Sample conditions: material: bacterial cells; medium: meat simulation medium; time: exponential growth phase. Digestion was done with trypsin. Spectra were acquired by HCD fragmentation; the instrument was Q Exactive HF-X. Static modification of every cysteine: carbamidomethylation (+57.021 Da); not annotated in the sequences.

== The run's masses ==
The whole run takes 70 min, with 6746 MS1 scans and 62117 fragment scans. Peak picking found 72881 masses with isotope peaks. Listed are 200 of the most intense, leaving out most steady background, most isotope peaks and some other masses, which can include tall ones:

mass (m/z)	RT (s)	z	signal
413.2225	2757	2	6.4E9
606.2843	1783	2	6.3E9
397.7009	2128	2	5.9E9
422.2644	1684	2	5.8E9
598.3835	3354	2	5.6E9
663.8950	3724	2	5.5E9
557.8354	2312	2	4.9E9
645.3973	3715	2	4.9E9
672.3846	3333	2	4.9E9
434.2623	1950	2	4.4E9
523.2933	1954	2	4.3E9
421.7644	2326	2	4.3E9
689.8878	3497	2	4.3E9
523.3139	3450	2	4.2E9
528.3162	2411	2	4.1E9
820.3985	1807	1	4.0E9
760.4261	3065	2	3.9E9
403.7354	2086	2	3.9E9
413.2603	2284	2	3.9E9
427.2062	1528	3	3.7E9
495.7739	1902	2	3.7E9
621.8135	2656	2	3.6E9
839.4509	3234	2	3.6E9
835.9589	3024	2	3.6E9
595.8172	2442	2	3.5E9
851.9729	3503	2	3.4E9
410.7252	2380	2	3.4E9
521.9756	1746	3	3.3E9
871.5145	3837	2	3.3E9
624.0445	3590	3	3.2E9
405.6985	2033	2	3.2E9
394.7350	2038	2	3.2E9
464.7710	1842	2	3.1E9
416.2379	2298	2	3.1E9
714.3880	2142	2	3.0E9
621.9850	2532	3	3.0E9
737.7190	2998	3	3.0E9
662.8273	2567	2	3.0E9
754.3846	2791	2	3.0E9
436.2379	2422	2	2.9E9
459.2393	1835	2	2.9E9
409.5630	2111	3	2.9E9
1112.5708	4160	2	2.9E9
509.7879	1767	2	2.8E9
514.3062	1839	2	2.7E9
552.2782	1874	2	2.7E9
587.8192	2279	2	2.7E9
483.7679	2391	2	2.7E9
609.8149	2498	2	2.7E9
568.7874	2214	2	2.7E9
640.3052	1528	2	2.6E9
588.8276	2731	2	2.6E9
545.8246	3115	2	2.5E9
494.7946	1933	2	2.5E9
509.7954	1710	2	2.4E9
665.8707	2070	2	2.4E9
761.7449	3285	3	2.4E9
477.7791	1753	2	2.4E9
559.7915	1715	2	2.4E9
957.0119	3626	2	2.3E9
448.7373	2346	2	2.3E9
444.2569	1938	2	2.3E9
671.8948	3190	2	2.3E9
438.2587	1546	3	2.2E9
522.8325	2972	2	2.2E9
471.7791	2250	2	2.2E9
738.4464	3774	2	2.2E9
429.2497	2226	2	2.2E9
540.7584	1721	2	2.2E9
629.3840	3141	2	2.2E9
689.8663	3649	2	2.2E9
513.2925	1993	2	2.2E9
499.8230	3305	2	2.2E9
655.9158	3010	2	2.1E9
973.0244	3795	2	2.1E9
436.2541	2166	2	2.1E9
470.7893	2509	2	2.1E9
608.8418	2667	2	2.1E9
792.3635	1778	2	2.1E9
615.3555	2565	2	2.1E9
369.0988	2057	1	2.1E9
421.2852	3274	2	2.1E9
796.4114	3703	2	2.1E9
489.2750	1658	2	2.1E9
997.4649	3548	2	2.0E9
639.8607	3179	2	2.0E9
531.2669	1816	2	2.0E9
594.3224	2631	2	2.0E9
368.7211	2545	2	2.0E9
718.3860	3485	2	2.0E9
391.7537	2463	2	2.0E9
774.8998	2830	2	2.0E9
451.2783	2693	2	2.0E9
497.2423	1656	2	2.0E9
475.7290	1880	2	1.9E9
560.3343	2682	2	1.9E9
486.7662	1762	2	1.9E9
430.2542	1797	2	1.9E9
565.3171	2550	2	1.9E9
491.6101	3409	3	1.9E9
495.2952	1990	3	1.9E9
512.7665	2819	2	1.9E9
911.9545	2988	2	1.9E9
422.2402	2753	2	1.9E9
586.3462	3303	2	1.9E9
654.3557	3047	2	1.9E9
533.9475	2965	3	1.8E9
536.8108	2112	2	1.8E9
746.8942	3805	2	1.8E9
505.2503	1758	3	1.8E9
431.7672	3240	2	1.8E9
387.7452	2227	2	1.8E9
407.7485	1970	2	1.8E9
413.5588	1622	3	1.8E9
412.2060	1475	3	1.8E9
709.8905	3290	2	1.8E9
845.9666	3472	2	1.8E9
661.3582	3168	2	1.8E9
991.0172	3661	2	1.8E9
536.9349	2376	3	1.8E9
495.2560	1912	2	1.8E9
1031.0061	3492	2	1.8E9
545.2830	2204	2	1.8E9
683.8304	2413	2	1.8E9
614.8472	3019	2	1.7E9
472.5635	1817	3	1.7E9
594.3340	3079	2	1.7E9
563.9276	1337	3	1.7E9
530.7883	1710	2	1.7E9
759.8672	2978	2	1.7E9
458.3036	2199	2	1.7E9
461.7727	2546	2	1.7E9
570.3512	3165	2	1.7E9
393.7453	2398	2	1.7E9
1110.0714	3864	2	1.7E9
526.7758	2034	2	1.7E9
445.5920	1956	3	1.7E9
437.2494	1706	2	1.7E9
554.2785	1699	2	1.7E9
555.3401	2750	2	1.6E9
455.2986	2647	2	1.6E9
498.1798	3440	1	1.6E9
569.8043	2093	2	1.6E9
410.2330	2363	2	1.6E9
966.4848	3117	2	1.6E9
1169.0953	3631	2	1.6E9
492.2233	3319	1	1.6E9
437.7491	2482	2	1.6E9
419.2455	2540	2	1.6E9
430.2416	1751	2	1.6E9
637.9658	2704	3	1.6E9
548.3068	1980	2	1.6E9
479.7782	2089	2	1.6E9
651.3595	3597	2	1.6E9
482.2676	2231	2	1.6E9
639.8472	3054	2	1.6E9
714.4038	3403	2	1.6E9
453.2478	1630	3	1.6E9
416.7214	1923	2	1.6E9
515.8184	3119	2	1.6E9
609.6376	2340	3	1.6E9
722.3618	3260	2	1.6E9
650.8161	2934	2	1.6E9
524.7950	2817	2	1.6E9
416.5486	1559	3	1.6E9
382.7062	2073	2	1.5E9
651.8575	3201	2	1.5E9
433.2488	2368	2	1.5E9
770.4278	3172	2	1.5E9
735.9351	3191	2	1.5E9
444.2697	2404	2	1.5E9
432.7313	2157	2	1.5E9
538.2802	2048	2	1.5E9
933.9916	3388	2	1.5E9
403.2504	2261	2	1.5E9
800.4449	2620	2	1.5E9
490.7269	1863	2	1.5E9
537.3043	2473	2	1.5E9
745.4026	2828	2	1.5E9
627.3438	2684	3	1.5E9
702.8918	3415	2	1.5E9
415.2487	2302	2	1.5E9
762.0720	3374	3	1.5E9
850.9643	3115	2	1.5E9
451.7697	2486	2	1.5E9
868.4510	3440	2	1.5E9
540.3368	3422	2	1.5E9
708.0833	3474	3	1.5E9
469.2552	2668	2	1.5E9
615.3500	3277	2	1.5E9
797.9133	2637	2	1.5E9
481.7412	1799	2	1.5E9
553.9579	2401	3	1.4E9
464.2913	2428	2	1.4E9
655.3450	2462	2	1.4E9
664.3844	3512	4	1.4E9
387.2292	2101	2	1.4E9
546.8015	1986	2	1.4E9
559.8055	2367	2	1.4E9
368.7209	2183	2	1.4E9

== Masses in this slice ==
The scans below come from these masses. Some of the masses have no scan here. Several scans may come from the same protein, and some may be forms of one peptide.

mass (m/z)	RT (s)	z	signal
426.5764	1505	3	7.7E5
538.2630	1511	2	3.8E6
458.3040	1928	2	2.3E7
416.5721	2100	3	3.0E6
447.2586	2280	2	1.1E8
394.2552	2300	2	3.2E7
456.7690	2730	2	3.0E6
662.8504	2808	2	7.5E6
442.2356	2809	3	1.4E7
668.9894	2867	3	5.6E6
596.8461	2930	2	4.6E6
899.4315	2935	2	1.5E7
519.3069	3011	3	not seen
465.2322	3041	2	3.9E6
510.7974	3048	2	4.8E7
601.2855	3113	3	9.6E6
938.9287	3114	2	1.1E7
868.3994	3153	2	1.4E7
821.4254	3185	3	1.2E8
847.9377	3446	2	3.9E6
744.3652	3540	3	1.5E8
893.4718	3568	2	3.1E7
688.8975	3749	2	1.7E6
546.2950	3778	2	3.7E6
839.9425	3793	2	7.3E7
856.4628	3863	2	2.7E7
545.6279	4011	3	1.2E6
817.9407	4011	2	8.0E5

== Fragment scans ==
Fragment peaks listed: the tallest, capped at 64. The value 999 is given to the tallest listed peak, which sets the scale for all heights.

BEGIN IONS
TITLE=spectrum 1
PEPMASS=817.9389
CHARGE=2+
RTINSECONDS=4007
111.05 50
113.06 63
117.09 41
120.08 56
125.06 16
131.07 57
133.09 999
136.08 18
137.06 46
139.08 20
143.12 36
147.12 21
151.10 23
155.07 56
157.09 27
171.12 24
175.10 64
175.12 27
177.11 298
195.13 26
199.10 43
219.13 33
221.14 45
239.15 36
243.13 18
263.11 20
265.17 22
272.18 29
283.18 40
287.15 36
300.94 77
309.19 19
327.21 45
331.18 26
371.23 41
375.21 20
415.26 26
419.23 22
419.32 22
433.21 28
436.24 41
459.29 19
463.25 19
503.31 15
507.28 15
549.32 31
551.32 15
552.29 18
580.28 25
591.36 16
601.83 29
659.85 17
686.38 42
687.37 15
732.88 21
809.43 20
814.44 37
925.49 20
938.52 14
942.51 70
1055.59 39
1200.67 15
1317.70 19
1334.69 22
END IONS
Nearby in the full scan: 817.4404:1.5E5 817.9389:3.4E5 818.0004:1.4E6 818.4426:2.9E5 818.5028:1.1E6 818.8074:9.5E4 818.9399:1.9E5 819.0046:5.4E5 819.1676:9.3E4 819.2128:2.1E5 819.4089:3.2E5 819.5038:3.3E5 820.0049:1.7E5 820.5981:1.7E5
What it could be: {"GLFDFIQQHLFNR": "99%"}
Peak labels:
- 175.12: y1
- 436.24: y3
- 549.32: y4
- 686.38: y5
- 814.44: y6
- 942.51: y7
- 1055.59: y8
- 601.83: y9²⁺
- 1317.70: y10
- 732.88: y11²⁺
- 171.12: b2
- 433.21: b4
- 580.28: b5
- 143.12: a2
- 552.29: a5
- 120.08: imm. F

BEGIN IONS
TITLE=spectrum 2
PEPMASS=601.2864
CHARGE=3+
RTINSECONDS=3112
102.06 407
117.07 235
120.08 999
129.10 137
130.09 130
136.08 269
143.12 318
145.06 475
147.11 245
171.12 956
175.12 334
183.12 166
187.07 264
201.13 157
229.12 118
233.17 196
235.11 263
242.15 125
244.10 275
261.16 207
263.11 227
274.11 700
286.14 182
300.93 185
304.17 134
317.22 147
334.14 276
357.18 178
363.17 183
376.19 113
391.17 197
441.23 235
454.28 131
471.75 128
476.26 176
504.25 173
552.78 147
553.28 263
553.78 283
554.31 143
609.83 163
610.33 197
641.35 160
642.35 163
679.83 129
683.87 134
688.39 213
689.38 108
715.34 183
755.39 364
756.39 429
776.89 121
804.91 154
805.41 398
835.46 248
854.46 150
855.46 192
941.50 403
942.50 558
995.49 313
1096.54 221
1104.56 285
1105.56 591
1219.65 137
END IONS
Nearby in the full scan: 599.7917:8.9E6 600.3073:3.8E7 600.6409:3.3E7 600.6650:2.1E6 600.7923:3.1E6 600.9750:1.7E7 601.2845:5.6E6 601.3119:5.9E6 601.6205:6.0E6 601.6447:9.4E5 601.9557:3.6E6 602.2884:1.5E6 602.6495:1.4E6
What it could be: {"SGEVADFTCFSFHAVK": "99%"}
Peak labels:
- 147.11: y1
- 317.22: y3
- 454.28: y4
- 688.39: y6
- 835.46: y7
- 995.49: y8
- 1096.54: y9
- 679.83: y11²⁺
- 715.34: y12²⁺
- 145.06: b2
- 274.11: b3
- 129.10: y1-H2O
- 130.09: y1-NH3
- 117.07: a2
- 286.14: internal GEV
- 334.14: internal ADF
- 357.18: internal GEVA
- 102.06: imm. E
- 120.08: imm. F

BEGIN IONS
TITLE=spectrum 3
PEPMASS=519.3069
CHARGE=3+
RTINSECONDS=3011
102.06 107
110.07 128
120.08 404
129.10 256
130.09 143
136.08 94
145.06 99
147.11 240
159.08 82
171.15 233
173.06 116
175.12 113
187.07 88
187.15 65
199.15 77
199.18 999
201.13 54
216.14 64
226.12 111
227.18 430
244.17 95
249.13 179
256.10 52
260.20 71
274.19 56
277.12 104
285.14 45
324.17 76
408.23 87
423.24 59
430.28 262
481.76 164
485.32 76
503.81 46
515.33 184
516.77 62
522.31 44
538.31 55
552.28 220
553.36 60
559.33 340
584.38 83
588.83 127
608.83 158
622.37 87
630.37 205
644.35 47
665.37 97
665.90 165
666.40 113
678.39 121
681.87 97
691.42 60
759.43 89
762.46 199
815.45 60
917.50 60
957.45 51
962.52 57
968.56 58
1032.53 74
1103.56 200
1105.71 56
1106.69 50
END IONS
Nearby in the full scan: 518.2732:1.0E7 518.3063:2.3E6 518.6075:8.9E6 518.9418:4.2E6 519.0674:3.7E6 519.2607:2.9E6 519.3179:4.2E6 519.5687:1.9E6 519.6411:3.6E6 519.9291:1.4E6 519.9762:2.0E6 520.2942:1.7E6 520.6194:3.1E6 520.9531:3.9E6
What it could be: {"IIIIADSAHSFGAIK": "99%"}
Peak labels:
- 147.11: y1
- 260.20: y2
- 622.37: y6
- 759.43: y7
- 917.50: y9
- 1032.53: y10
- 516.77: y10²⁺
- 1103.56: y11
- 552.28: y11²⁺
- 608.83: y12²⁺
- 665.37: y13²⁺
- 227.18: b2
- 129.10: y1-H2O
- 130.09: y1-NH3
- 199.18: a2
- 159.08: internal SA
- 187.07: internal AD
- 110.07: imm. H
- 120.08: imm. F
Looks chimeric with: SKLGVVVVSHVPQIAEGVVR [z=4] - y1 175.12, b2 216.14, y2 274.19, y4 430.28, b5 485.32, y5 559.33, b6 584.38, y6 630.37, y9 968.56

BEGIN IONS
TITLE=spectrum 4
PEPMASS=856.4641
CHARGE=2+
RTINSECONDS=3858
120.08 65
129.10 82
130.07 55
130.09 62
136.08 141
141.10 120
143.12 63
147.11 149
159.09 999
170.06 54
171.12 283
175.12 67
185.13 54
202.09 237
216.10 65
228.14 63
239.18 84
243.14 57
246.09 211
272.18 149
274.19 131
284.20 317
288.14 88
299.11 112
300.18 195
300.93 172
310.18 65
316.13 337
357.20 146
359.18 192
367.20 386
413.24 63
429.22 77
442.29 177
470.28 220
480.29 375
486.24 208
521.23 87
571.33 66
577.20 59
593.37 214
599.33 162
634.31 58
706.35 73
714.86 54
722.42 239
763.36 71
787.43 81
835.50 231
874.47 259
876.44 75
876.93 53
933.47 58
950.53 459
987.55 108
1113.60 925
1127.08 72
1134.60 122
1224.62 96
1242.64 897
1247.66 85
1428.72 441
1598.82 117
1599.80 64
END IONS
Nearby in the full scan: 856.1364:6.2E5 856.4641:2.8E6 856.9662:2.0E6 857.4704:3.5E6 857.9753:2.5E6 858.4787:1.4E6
What it could be: {"IGLWEYDIEILGYK": "99%"}
Peak labels:
- 147.11: y1
- 310.18: y2
- 367.20: y3
- 480.29: y4
- 593.37: y5
- 722.42: y6
- 835.50: y7
- 950.53: y8
- 1113.60: y9
- 1242.64: y10
- 1428.72: y11
- 714.86: y11²⁺
- 1598.82: y13
- 171.12: b2
- 284.20: b3
- 470.28: b4
- 599.33: b5
- 129.10: y1-H2O
- 130.09: y1-NH3
- 1224.62: y10-H2O
- 706.35: y11-NH3²⁺
- 143.12: a2
- 442.29: a4
- 243.14: internal IE
- 272.18: internal LW-CO
- 288.14: internal WE-CO
- 300.18: internal LW
- 316.13: internal WE
- 357.20: internal GLW
- 413.24: internal EILG
- 429.22: internal LWE
- 486.24: internal GLWE
- 521.23: internal EYDI
- 136.08: imm. Y
- 159.09: imm. W

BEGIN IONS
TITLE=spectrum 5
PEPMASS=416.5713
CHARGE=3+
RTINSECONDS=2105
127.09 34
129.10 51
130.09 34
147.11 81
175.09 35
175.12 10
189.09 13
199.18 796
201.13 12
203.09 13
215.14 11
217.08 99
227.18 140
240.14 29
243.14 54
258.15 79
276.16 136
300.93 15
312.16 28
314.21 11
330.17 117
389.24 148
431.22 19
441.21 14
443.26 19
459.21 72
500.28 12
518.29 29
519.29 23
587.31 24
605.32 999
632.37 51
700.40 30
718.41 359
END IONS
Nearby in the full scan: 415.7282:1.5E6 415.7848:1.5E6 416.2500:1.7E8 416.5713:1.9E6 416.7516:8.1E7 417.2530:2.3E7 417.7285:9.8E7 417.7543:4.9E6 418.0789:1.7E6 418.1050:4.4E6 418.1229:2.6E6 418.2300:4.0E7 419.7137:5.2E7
What it could be: {"KQLN[Deamidated]SSSLLEK": "95%"}
Peak labels:
- 147.11: y1
- 276.16: y2
- 389.24: y3
- 129.10: y1-H2O
- 130.09: y1-NH3
- 258.15: y2-H2O
- 431.22: y8-NH3²⁺
- 240.14: b2-NH3

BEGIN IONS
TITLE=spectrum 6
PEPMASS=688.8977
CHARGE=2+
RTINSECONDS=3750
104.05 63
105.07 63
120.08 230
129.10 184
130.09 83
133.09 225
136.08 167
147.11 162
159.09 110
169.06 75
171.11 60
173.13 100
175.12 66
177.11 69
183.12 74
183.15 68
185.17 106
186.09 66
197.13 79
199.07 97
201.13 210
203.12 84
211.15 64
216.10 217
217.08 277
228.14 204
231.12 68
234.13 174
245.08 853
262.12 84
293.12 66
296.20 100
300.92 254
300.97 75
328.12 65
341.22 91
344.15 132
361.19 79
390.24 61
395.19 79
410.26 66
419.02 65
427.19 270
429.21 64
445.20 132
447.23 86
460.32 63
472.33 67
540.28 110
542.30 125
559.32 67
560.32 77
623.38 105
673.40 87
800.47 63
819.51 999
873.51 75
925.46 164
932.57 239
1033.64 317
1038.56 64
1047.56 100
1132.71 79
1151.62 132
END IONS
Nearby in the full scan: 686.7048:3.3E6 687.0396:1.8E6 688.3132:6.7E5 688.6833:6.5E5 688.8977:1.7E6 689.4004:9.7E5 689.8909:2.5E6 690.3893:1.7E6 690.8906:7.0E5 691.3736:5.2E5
What it could be: {"N[Deamidated]EVTLPVYSILK": "98%"}
Peak labels:
- 147.11: y1
- 460.32: y4
- 623.38: y5
- 819.51: y7
- 410.26: y7²⁺
- 1033.64: y9
- 1132.71: y10
- 245.08: b2
- 344.15: b3
- 445.20: b4
- 129.10: y1-H2O
- 130.09: y1-NH3
- 427.19: b4-H2O
- 540.28: b5-H2O
- 217.08: a2
- 173.13: internal VT-CO
- 183.12: internal VT-H2O
- 183.15: internal LP-CO
- 197.13: internal PV
- 201.13: internal VT
- 211.15: internal LP
- 447.23: internal PVYS
- 560.32: internal PVYSI
- 673.40: internal PVYSIL
- 136.08: imm. Y

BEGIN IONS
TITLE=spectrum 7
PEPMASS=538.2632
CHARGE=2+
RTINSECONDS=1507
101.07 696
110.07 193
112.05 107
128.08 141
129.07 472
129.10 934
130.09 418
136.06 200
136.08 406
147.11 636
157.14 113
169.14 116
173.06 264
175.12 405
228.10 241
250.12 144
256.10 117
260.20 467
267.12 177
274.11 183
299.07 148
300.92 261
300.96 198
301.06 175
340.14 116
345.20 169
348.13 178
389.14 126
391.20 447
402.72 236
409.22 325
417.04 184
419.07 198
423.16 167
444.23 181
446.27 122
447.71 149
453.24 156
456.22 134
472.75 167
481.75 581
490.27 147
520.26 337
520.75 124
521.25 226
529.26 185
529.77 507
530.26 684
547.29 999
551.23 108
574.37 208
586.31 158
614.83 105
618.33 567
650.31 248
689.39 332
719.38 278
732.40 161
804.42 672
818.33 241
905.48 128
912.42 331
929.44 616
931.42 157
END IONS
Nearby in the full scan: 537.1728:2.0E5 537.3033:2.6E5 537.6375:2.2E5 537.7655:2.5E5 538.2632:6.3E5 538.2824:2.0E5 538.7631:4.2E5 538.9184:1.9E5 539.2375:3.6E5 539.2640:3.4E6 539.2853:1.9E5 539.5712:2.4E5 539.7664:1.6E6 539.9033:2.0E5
What it could be: no reliable match

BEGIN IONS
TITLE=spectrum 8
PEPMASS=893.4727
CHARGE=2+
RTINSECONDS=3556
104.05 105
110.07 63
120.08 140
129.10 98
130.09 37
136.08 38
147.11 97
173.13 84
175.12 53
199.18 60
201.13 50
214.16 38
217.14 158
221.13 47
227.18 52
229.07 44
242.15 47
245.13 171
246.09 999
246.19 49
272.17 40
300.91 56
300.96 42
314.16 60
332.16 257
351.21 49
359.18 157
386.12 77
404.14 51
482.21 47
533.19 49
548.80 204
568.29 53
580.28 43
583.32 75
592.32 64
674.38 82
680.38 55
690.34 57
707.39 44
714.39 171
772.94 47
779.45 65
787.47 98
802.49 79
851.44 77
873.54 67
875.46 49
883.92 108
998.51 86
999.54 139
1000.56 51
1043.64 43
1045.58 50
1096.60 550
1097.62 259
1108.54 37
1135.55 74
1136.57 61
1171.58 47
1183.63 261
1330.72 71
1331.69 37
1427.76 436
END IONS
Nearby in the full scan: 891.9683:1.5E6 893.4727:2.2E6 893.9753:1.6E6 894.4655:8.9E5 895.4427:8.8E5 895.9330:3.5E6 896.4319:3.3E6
What it could be: {"MNIPFSPPDIGIEEVK": "99%"}
Peak labels:
- 147.11: y1
- 246.19: y2
- 674.38: y6
- 787.47: y7
- 999.54: y9
- 1096.60: y10
- 548.80: y10²⁺
- 1183.63: y11
- 592.32: y11²⁺
- 1330.72: y12
- 1427.76: y13
- 714.39: y13²⁺
- 246.09: b2
- 359.18: b3
- 690.34: b6
- 129.10: y1-H2O
- 130.09: y1-NH3
- 583.32: y11-H2O²⁺
- 229.07: b2-NH3
- 217.14: internal PF-CO
- 245.13: internal PF
- 314.16: internal PFS-H2O
- 332.16: internal PFS
- 104.05: imm. M
- 120.08: imm. F

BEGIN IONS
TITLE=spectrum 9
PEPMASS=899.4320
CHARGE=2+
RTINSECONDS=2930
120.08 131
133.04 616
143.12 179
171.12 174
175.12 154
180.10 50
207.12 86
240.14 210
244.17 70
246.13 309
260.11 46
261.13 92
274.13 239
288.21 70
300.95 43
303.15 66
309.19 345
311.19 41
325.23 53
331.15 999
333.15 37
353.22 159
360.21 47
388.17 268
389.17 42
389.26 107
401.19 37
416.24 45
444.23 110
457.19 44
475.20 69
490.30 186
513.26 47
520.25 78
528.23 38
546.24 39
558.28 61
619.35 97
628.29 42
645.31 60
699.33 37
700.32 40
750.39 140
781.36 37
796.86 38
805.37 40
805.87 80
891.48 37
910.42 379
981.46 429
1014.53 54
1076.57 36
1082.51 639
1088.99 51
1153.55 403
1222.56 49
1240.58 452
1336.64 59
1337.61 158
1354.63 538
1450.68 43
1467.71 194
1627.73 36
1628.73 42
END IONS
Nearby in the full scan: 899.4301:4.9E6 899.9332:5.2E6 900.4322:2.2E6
What it could be: {"AVCLNSATACMETTLR": "99%"}
Peak labels:
- 175.12: y1
- 288.21: y2
- 389.26: y3
- 490.30: y4
- 619.35: y5
- 750.39: y6
- 910.42: y7
- 981.46: y8
- 1082.51: y9
- 1153.55: y10
- 1240.58: y11
- 1354.63: y12
- 1467.71: y13
- 1627.73: y14
- 171.12: b2
- 331.15: b3
- 444.23: b4
- 558.28: b5
- 645.31: b6
- 1222.56: y11-H2O
- 1337.61: y12-NH3
- 1450.68: y13-NH3
- 805.37: y14-H2O²⁺
- 805.87: y14-NH3²⁺
- 628.29: b6-NH3
- 699.33: b7-NH3
- 143.12: a2
- 303.15: a3
- 416.24: a4
- 246.13: internal CL-CO
- 260.11: internal VC
- 274.13: internal CL
- 388.17: internal CLN
- 475.20: internal CLNS
- 133.04: imm. C(cam)
- 1628.73: y14+i

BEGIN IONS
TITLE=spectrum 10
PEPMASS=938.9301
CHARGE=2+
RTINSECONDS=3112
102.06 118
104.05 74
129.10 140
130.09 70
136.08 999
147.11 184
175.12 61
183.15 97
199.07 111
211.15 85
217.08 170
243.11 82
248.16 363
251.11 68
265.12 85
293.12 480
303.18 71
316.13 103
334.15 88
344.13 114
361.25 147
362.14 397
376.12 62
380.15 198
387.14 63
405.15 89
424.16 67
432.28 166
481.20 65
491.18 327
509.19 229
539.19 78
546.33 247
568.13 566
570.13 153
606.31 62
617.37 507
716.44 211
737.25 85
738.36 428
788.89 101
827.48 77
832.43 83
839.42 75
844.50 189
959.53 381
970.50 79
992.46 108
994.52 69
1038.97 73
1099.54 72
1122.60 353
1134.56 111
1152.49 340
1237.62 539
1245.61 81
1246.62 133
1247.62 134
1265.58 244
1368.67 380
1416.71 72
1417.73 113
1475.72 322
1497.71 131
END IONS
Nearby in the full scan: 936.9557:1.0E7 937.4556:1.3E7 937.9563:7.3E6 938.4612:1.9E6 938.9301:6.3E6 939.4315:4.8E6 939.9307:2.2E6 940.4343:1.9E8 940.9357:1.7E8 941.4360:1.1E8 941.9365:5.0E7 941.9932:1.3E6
What it could be: {"ESYEMDYDQVANAITK": "99%"}
Peak labels:
- 147.11: y1
- 248.16: y2
- 361.25: y3
- 432.28: y4
- 546.33: y5
- 617.37: y6
- 716.44: y7
- 844.50: y8
- 959.53: y9
- 1122.60: y10
- 1237.62: y11
- 1368.67: y12
- 1497.71: y13
- 217.08: b2
- 380.15: b3
- 509.19: b4
- 129.10: y1-H2O
- 130.09: y1-NH3
- 827.48: y8-NH3
- 199.07: b2-H2O
- 362.14: b3-H2O
- 491.18: b4-H2O
- 737.25: b6-H2O
- 102.06: a1
- 481.20: a4
- 251.11: internal SY
- 265.12: internal YE-CO
- 293.12: internal YE
- 376.12: internal EMD
- 424.16: internal YEM
- 539.19: internal YEMD
- 104.05: imm. M
- 136.08: imm. Y

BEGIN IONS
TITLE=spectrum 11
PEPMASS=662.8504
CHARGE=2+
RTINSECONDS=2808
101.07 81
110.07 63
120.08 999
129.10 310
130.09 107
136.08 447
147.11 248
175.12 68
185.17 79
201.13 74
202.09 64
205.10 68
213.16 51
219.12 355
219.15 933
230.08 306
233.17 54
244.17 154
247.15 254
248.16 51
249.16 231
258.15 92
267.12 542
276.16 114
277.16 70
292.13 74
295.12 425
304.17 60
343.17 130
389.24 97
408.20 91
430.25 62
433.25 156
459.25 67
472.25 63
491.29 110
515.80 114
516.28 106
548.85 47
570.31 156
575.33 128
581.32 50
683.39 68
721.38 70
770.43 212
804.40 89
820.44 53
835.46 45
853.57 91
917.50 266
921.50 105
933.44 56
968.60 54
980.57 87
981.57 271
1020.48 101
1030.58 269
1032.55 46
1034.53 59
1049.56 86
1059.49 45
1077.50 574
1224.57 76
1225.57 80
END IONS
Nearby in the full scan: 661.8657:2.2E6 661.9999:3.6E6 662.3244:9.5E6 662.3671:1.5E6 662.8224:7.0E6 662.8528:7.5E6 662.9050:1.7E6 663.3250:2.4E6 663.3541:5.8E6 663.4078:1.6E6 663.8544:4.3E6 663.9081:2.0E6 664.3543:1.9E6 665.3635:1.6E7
What it could be: {"YMLFSLHGQTK": "99%"}
Peak labels:
- 147.11: y1
- 248.16: y2
- 433.25: y4
- 570.31: y5
- 683.39: y6
- 770.43: y7
- 917.50: y8
- 459.25: y8²⁺
- 1030.58: y9
- 515.80: y9²⁺
- 581.32: y10²⁺
- 295.12: b2
- 408.20: b3
- 129.10: y1-H2O
- 130.09: y1-NH3
- 267.12: a2
- 201.13: internal SL
- 101.07: imm. Q
- 110.07: imm. H
- 120.08: imm. F
- 136.08: imm. Y
Looks chimeric with: VFGSENDWIEK [z=2] - b2 247.15, y2 276.16, b3 304.17, y3 389.24, y4 575.33, y6 804.40, y7 933.44, y8 1020.48, y9 1077.50, y10 1224.57

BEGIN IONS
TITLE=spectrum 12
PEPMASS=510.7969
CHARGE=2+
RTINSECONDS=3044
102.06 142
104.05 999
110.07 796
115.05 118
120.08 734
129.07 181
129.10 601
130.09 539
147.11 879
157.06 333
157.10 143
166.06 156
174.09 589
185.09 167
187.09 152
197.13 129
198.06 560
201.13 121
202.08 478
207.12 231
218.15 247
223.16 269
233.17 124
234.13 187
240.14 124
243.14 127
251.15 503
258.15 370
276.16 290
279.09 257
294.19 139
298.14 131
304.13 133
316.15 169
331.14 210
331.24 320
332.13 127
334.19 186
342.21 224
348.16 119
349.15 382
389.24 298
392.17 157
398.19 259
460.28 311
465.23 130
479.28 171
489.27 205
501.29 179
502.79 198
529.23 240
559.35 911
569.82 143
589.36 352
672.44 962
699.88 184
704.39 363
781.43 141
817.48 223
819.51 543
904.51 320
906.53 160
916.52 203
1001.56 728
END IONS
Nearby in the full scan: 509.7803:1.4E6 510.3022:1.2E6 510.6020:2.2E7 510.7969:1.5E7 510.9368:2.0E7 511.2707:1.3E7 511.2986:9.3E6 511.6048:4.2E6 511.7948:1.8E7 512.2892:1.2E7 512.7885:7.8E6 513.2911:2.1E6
What it could be: {"NSFIVELAK": "99%"}
Peak labels:
- 147.11: y1
- 218.15: y2
- 331.24: y3
- 460.28: y4
- 559.35: y5
- 672.44: y6
- 819.51: y7
- 202.08: b2
- 349.15: b3
- 129.10: y1-H2O
- 130.09: y1-NH3
- 201.13: y2-NH3
- 331.14: b3-H2O
- 332.13: b3-NH3
- 174.09: a2
- 342.21: internal IVE
- 489.27: internal FIVE
- 102.06: imm. E
- 120.08: imm. F
Looks chimeric with: M[Oxidation]MLHPSIDSLLEK [z=3] - y2 276.16, b2 279.09, y3 389.24, b3 392.17, b4 529.23, y5 589.36, y6 704.39, y7 817.48, y8 904.51, y9 1001.56

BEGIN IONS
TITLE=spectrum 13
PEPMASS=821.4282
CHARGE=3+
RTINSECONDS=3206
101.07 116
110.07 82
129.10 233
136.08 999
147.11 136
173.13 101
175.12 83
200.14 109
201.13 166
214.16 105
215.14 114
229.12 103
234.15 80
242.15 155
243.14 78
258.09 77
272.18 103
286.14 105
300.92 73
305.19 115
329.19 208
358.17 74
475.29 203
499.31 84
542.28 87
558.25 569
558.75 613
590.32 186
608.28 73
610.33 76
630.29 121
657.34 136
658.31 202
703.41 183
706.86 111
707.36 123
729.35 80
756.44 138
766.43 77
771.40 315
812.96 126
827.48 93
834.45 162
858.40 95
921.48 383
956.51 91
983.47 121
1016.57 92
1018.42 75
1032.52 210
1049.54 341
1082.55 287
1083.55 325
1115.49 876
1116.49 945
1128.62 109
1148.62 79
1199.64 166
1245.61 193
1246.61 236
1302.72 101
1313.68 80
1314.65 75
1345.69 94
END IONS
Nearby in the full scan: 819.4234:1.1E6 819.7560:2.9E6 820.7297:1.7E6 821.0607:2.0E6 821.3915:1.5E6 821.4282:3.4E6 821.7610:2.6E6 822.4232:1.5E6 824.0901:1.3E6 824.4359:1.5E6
What it could be: unknown

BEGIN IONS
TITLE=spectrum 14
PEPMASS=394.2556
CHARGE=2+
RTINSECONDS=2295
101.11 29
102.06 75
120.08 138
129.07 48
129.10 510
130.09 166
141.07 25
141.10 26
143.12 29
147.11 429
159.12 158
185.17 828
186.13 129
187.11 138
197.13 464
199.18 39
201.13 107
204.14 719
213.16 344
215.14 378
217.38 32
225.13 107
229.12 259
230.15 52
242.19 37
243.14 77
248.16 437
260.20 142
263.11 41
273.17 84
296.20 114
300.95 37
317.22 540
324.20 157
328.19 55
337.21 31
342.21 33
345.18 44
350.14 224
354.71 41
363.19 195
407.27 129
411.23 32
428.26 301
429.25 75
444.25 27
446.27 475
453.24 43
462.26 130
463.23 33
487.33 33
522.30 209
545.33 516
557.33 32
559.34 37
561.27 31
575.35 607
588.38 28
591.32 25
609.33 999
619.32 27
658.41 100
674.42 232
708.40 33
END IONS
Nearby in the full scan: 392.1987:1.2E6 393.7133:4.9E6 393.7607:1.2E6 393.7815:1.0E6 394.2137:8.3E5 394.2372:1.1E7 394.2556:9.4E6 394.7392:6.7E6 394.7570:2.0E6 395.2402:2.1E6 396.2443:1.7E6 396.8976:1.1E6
What it could be: {"IVLVDTK": "98%"}
Peak labels:
- 147.11: y1
- 248.16: y2
- 363.19: y3
- 462.26: y4
- 575.35: y5
- 674.42: y6
- 213.16: b2
- 129.10: y1-H2O
- 130.09: y1-NH3
- 230.15: y2-H2O
- 345.18: y3-H2O
- 444.25: y4-H2O
- 185.17: a2
- 328.19: internal LVD
- 101.11: imm. K

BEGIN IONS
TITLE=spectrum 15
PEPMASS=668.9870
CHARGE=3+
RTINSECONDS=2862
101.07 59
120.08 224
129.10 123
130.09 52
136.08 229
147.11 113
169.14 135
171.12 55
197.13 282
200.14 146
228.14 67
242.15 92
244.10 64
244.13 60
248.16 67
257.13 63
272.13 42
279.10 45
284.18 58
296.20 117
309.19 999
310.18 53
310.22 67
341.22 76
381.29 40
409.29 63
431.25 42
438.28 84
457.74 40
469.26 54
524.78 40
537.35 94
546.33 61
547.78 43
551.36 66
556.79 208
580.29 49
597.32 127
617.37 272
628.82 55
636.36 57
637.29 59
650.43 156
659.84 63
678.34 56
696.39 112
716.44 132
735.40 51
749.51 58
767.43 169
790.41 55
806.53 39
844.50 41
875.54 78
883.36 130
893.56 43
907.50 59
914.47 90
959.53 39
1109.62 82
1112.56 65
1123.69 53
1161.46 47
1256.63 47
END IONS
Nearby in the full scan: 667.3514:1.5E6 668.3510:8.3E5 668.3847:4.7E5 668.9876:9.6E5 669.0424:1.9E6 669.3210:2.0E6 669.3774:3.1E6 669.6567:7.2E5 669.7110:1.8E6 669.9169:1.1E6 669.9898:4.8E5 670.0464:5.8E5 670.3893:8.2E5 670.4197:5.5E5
Compared with scan 10, the neutral mass is about 128.09 Da heavier. Recurring here: that scan's y1, y2, y5, y6, y7, y8 and y9. Shifted by that mass: that scan's b4 to 637.29 (b5 here).
What it could be: {"KESYEMDYDQVANAITK": "99%"}
Peak labels:
- 147.11: y1
- 248.16: y2
- 546.33: y5
- 617.37: y6
- 309.19: y6²⁺
- 716.44: y7
- 844.50: y8
- 959.53: y9
- 637.29: b5
- 883.36: b7
- 1161.46: b9
- 129.10: y1-H2O
- 130.09: y1-NH3
- 257.13: internal ANA
- 101.07: imm. Q
- 136.08: imm. Y

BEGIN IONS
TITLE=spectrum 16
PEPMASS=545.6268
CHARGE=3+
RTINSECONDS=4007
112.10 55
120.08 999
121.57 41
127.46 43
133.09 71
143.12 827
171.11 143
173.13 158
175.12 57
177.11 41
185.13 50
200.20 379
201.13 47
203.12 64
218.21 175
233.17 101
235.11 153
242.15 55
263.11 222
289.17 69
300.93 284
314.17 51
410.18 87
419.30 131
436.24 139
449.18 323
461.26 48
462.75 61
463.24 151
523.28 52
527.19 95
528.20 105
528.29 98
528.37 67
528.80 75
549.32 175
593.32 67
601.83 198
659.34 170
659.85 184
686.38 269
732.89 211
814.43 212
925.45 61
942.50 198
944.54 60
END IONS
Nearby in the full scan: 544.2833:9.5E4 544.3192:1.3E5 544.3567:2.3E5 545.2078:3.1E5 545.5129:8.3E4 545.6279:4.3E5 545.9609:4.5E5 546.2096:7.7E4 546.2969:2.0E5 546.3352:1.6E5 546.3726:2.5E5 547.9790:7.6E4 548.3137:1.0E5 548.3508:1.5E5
The same neutral mass as scan 1, at another charge and at about the same time. The peaks in common include scan 1's y1, y3, y4, y5, y6, y7, y9²⁺ and y11²⁺.
What it could be: {"GLFDFIQQHLFNR": "99%"}
Peak labels:
- 175.12: y1
- 289.17: y2
- 436.24: y3
- 549.32: y4
- 686.38: y5
- 814.43: y6
- 942.50: y7
- 528.29: y8²⁺
- 601.83: y9²⁺
- 659.34: y10²⁺
- 732.89: y11²⁺
- 171.11: b2
- 463.24: y7-NH3²⁺
- 593.32: y9-NH3²⁺
- 143.12: a2
- 235.11: internal FD-CO
- 242.15: internal IQ
- 263.11: internal FD
- 410.18: internal FDF
- 120.08: imm. F
- 659.85: y10²⁺+i

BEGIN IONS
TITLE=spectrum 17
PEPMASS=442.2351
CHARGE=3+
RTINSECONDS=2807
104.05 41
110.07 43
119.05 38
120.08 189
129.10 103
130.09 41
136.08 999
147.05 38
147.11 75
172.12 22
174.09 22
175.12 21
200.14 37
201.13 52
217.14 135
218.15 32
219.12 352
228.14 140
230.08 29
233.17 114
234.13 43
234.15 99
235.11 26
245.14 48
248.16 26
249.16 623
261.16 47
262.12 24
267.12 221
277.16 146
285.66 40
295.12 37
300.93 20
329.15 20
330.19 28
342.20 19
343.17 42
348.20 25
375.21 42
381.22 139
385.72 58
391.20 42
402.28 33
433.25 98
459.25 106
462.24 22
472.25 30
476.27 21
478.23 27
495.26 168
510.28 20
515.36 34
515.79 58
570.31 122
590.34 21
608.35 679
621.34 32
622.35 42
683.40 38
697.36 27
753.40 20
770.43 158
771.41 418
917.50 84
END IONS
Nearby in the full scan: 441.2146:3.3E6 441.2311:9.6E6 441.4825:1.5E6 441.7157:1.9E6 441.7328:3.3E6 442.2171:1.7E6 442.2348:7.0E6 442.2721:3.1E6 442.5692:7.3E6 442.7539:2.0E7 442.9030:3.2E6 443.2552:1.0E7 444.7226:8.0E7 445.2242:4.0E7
The same neutral mass as scan 11, at another charge and at about the same time. Shared peaks include that scan's y2, y4, y5, y6, y7, y8, y8²⁺ and y9²⁺.
What it could be: {"YMLFSLHGQTK": "99%"}
Peak labels:
- 147.11: y1
- 248.16: y2
- 433.25: y4
- 570.31: y5
- 285.66: y5²⁺
- 683.40: y6
- 342.20: y6²⁺
- 770.43: y7
- 385.72: y7²⁺
- 917.50: y8
- 459.25: y8²⁺
- 515.79: y9²⁺
- 295.12: b2
- 129.10: y1-H2O
- 130.09: y1-NH3
- 753.40: y7-NH3
- 267.12: a2
- 330.19: internal LFS-H2O
- 348.20: internal LFS
- 104.05: imm. M
- 110.07: imm. H
- 120.08: imm. F
- 136.08: imm. Y
Looks chimeric with: DLKDPQIIAIAK [z=3] - y2 218.15, y4 402.28, b4 472.25, y5 515.36, b6 697.36

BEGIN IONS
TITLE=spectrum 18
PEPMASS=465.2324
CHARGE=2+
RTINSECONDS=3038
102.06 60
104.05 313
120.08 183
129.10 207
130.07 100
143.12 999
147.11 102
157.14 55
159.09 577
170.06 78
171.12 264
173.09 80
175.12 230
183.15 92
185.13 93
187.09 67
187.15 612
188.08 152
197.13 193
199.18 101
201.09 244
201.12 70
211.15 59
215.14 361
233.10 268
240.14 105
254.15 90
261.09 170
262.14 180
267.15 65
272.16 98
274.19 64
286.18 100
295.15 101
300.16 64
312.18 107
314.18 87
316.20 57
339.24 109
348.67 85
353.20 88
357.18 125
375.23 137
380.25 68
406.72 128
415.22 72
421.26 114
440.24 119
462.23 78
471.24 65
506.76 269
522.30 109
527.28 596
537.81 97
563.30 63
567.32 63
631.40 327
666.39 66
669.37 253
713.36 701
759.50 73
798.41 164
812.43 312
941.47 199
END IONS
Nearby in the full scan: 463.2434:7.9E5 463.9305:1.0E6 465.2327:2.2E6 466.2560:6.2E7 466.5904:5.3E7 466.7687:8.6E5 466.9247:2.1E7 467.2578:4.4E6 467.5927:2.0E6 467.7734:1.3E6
What it could be: {"MEFFIDK": "99%"}
Peak labels:
- 147.11: y1
- 262.14: y2
- 375.23: y3
- 522.30: y4
- 669.37: y5
- 798.41: y6
- 261.09: b2
- 129.10: y1-H2O
- 233.10: a2
- 102.06: imm. E
- 104.05: imm. M
- 120.08: imm. F

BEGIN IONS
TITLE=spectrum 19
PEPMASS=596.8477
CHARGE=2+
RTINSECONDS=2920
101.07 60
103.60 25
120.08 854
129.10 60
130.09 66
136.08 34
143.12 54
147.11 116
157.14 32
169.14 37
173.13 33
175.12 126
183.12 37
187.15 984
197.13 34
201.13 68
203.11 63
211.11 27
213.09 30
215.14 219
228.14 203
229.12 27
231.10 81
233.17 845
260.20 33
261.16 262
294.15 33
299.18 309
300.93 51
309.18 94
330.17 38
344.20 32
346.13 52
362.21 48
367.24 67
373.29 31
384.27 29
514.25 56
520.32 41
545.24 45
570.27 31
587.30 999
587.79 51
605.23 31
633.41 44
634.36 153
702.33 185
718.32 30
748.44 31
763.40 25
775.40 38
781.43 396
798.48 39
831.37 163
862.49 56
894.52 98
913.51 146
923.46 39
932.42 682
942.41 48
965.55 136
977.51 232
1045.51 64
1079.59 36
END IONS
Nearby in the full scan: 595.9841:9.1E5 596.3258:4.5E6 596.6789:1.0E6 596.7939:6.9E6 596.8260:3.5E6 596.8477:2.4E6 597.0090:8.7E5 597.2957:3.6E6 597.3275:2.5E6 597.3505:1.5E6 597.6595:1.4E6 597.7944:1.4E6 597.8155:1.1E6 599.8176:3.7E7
What it could be: {"INAIFGTSTIR": "99%"}
Peak labels:
- 175.12: y1
- 634.36: y6
- 781.43: y7
- 894.52: y8
- 965.55: y9
- 228.14: b2
- 299.18: b3
- 211.11: b2-NH3
- 120.08: imm. F
Looks chimeric with: FLTEDPWER [z=2] - b2 261.16, b3 362.21, y4 587.30, y5 702.33, y6 831.37, y7 932.42, y8 1045.51

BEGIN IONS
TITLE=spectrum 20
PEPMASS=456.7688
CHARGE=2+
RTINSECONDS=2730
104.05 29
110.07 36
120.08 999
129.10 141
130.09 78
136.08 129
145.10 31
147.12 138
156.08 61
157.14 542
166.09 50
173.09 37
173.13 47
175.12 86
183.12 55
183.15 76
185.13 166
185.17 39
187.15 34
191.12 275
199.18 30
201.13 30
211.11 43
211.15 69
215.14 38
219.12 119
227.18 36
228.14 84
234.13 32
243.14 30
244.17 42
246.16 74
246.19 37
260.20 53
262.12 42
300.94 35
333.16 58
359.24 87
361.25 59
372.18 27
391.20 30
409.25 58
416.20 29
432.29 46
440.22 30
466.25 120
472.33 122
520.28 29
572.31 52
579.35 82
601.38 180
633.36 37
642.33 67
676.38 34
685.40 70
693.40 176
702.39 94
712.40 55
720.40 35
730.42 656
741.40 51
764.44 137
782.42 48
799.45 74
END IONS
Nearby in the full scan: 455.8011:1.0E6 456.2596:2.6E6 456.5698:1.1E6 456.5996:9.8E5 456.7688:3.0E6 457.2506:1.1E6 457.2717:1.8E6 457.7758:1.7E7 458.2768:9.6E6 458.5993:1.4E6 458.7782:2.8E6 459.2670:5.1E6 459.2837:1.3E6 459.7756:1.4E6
What it could be: {"LNLYYVK": "90%"}
Peak labels:
- 147.12: y1
- 246.19: y2
- 409.25: y3
- 572.31: y4
- 685.40: y5
- 799.45: y6
- 228.14: b2
- 129.10: y1-H2O
- 130.09: y1-NH3
- 782.42: y6-NH3
- 211.11: b2-NH3
- 136.08: imm. Y

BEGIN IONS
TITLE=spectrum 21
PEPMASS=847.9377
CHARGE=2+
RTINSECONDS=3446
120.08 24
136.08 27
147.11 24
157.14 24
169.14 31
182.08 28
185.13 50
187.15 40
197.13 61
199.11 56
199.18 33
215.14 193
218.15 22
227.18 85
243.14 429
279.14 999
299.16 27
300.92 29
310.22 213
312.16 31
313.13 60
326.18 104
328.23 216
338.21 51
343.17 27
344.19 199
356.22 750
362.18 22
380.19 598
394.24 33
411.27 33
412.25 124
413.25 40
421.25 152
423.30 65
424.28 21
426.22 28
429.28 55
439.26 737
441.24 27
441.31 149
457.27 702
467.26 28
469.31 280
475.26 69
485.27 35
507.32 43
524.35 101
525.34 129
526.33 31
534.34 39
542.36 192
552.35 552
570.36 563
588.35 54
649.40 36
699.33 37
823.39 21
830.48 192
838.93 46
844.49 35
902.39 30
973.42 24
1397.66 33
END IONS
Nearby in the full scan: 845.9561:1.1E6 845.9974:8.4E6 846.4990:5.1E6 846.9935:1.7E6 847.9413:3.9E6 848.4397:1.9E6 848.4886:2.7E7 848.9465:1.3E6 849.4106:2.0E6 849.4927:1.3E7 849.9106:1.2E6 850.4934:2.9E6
What it could be: {"AIIPVDLAGIM[Oxidation]CDYK": "55%"}
Peak labels:
- 147.11: y1
- 902.39: y7
- 973.42: y8
- 1397.66: y12
- 699.33: y12²⁺
- 185.13: b2
- 157.14: a2
- 838.93: p-H2O²⁺
- 136.08: imm. Y

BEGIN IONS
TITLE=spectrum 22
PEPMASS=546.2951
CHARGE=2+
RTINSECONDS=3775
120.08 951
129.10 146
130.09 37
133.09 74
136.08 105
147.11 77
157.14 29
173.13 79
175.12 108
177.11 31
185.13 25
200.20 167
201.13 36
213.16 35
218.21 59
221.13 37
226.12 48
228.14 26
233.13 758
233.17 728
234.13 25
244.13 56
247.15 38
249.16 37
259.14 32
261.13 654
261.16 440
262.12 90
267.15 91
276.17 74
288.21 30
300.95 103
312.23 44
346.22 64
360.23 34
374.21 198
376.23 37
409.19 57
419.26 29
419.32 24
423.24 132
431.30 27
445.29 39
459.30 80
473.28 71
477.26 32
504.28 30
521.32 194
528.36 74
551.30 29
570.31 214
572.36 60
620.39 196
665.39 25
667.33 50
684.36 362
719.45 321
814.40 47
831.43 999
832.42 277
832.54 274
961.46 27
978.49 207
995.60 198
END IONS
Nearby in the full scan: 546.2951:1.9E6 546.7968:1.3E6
What it could be: {"LFFNFFTR": "99%"}
Peak labels:
- 175.12: y1
- 276.17: y2
- 423.24: y3
- 570.31: y4
- 684.36: y5
- 831.43: y6
- 978.49: y7
- 261.16: b2
- 259.14: y2-NH3
- 667.33: y5-NH3
- 814.40: y6-NH3
- 961.46: y7-NH3
- 233.17: a2
- 262.12: internal FN
- 409.19: internal FFN
- 120.08: imm. F

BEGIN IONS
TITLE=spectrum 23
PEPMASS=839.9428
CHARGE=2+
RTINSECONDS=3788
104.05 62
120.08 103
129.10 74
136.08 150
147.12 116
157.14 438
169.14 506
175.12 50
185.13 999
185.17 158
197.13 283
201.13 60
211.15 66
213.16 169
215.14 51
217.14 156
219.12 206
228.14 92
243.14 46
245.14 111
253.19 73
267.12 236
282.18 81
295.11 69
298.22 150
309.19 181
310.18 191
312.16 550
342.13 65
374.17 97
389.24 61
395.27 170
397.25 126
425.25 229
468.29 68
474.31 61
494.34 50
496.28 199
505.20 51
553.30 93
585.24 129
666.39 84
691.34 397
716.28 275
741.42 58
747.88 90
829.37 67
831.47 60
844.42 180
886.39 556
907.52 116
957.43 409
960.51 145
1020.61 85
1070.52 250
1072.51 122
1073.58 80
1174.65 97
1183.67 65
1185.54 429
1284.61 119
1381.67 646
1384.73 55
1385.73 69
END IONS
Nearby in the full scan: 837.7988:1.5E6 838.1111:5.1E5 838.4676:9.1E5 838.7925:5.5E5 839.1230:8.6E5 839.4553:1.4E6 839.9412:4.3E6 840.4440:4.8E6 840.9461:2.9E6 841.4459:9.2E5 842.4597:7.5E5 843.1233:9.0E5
What it could be: {"AIIPVDLAGIMCDYK": "99%"}
Peak labels:
- 147.12: y1
- 310.18: y2
- 585.24: y4
- 716.28: y5
- 829.37: y6
- 886.39: y7
- 957.43: y8
- 1070.52: y9
- 1185.54: y10
- 1284.61: y11
- 1381.67: y12
- 691.34: y12²⁺
- 747.88: y13²⁺
- 185.13: b2
- 298.22: b3
- 395.27: b4
- 494.34: b5
- 129.10: y1-H2O
- 157.14: a2
- 169.14: internal PV-CO
- 197.13: internal PV
- 211.15: internal IP
- 217.14: internal IM-CO
- 245.14: internal IM
- 312.16: internal PVD
- 425.25: internal IPVD
- 496.28: internal PVDLA
- 553.30: internal PVDLAG
- 104.05: imm. M
- 136.08: imm. Y

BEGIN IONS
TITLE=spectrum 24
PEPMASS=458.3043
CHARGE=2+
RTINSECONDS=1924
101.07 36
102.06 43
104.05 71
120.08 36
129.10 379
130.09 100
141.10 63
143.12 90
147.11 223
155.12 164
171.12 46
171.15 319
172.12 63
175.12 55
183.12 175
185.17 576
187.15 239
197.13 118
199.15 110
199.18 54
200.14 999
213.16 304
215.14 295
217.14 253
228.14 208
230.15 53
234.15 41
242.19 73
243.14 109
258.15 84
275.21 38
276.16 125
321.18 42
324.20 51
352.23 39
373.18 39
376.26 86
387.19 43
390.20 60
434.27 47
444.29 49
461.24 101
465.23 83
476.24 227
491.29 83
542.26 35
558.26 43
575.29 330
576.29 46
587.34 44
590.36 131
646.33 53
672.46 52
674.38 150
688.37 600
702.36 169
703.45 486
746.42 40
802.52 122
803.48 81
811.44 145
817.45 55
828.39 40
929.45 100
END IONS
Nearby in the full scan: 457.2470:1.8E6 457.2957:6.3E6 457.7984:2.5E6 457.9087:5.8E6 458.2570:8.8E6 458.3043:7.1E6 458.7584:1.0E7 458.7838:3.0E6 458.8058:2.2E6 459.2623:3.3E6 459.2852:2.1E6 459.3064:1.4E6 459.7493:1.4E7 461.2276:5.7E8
Compared with scan 14, the neutral mass is about 128.10 Da heavier. Shared peaks include that scan's b2 and y1. Shifted by that mass: scan 14's y2 to 376.26 (y3 here), y3 to 491.29 (y4 here), y4 to 590.36 (y5 here), y5 to 703.45 (y6 here), y6 to 802.52 (y7 here).
What it could be: {"IVLVDTKK": "99%"}
Peak labels:
- 147.11: y1
- 275.21: y2
- 376.26: y3
- 491.29: y4
- 590.36: y5
- 703.45: y6
- 352.23: y6²⁺
- 802.52: y7
- 213.16: b2
- 129.10: y1-H2O
- 130.09: y1-NH3
- 185.17: a2

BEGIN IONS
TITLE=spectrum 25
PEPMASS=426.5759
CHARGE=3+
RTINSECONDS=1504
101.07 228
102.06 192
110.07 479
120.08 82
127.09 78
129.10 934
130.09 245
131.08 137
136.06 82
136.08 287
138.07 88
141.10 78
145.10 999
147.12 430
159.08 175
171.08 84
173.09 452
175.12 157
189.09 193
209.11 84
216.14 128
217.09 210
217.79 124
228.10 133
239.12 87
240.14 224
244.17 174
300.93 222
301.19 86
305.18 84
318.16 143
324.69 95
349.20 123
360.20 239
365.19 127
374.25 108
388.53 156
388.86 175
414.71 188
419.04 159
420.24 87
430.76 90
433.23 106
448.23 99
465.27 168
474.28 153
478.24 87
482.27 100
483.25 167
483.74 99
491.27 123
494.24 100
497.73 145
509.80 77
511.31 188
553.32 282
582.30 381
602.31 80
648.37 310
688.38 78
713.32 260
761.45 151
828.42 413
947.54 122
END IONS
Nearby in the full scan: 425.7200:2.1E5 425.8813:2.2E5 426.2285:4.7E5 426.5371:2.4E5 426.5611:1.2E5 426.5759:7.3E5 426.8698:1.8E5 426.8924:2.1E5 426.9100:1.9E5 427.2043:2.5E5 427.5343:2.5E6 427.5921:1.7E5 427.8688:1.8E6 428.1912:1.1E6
What it could be: {"TASASVIHHVGAK": "99%"}
Peak labels:
- 147.12: y1
- 374.25: y4
- 511.31: y5
- 648.37: y6
- 324.69: y6²⁺
- 761.45: y7
- 430.76: y8²⁺
- 947.54: y9
- 474.28: y9²⁺
- 509.80: y10²⁺
- 553.32: y11²⁺
- 173.09: b2
- 129.10: y1-H2O
- 130.09: y1-NH3
- 145.10: a2
- 110.07: imm. H

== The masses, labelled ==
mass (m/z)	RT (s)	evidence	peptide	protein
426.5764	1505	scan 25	TASASVIHHVGAK	Capsular biosynthesis protein (A0A7Z8G6P2)
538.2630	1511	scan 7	unknown	-
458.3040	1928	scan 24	IVLVDTKK	Capsular biosynthesis protein (A0A7Z8G6P2)
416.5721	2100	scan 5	KQLN[Deamidated]SSSLLEK	Mga helix-turn-helix domain-containing protein (A0A7Z8D029)
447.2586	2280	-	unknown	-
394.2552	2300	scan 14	IVLVDTK	Capsular biosynthesis protein (A0A7Z8G6P2)
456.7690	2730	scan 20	LNLYYVK	Mga helix-turn-helix domain-containing protein (A0A7Z8D029)
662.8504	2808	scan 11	YMLFSLHGQTK	Capsular biosynthesis protein (A0A7Z8G6P2)
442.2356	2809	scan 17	YMLFSLHGQTK	Capsular biosynthesis protein (A0A7Z8G6P2)
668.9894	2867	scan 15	KESYEMDYDQVANAITK	Capsular biosynthesis protein (A0A7Z8G6P2)
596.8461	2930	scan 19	INAIFGTSTIR	Mga helix-turn-helix domain-containing protein (A0A7Z8D029)
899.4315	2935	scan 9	AVCLNSATACMETTLR	Capsular biosynthesis protein (A0A7Z8G6P2)
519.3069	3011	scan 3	IIIIADSAHSFGAIK	Capsular biosynthesis protein (A0A7Z8G6P2)
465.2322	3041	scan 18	MEFFIDK	Mga helix-turn-helix domain-containing protein (A0A7Z8D029)
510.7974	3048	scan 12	NSFIVELAK	Capsular biosynthesis protein (A0A7Z8G6P2)
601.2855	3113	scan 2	SGEVADFTCFSFHAVK	Capsular biosynthesis protein (A0A7Z8G6P2)
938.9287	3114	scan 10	ESYEMDYDQVANAITK	Capsular biosynthesis protein (A0A7Z8G6P2)
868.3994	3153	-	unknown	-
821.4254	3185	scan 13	unknown	-
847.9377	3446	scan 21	AIIPVDLAGIM[Oxidation]CDYK (uncertain)	Capsular biosynthesis protein (A0A7Z8G6P2), if the peptide is right
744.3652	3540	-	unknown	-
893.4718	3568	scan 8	MNIPFSPPDIGIEEVK	Capsular biosynthesis protein (A0A7Z8G6P2)
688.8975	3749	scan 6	N[Deamidated]EVTLPVYSILK	Capsular biosynthesis protein (A0A7Z8G6P2)
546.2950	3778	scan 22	LFFNFFTR	Mga helix-turn-helix domain-containing protein (A0A7Z8D029)
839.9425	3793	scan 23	AIIPVDLAGIMCDYK	Capsular biosynthesis protein (A0A7Z8G6P2)
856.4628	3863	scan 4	IGLWEYDIEILGYK	Capsular biosynthesis protein (A0A7Z8G6P2)
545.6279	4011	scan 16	GLFDFIQQHLFNR	Mga helix-turn-helix domain-containing protein (A0A7Z8D029)
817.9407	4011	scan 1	GLFDFIQQHLFNR	Mga helix-turn-helix domain-containing protein (A0A7Z8D029)

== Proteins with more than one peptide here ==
- Scans 1, 5, 16, 18, 19, 20 and 22: 6 peptides of Mga helix-turn-helix domain-containing protein (CKN69_03990, A0A7Z8D029). These scans cover residues 1-7, 88-94, 274-281, 367-377, 439-449 and 488-500 of its 504 residues.
- Scans 2, 3, 4, 6, 8, 9, 10, 11, 12, 14, 15, 17, 23, 24 and 25: 14 peptides of Capsular biosynthesis protein (CKN69_01935, A0A7Z8G6P2). These scans cover residues 1-16, 49-64, 82-118, 122-136, 162-176, 181-196, 223-233, 241-254, 325-333 and 370-381 of its 397 residues. Scan 21 may belong here too.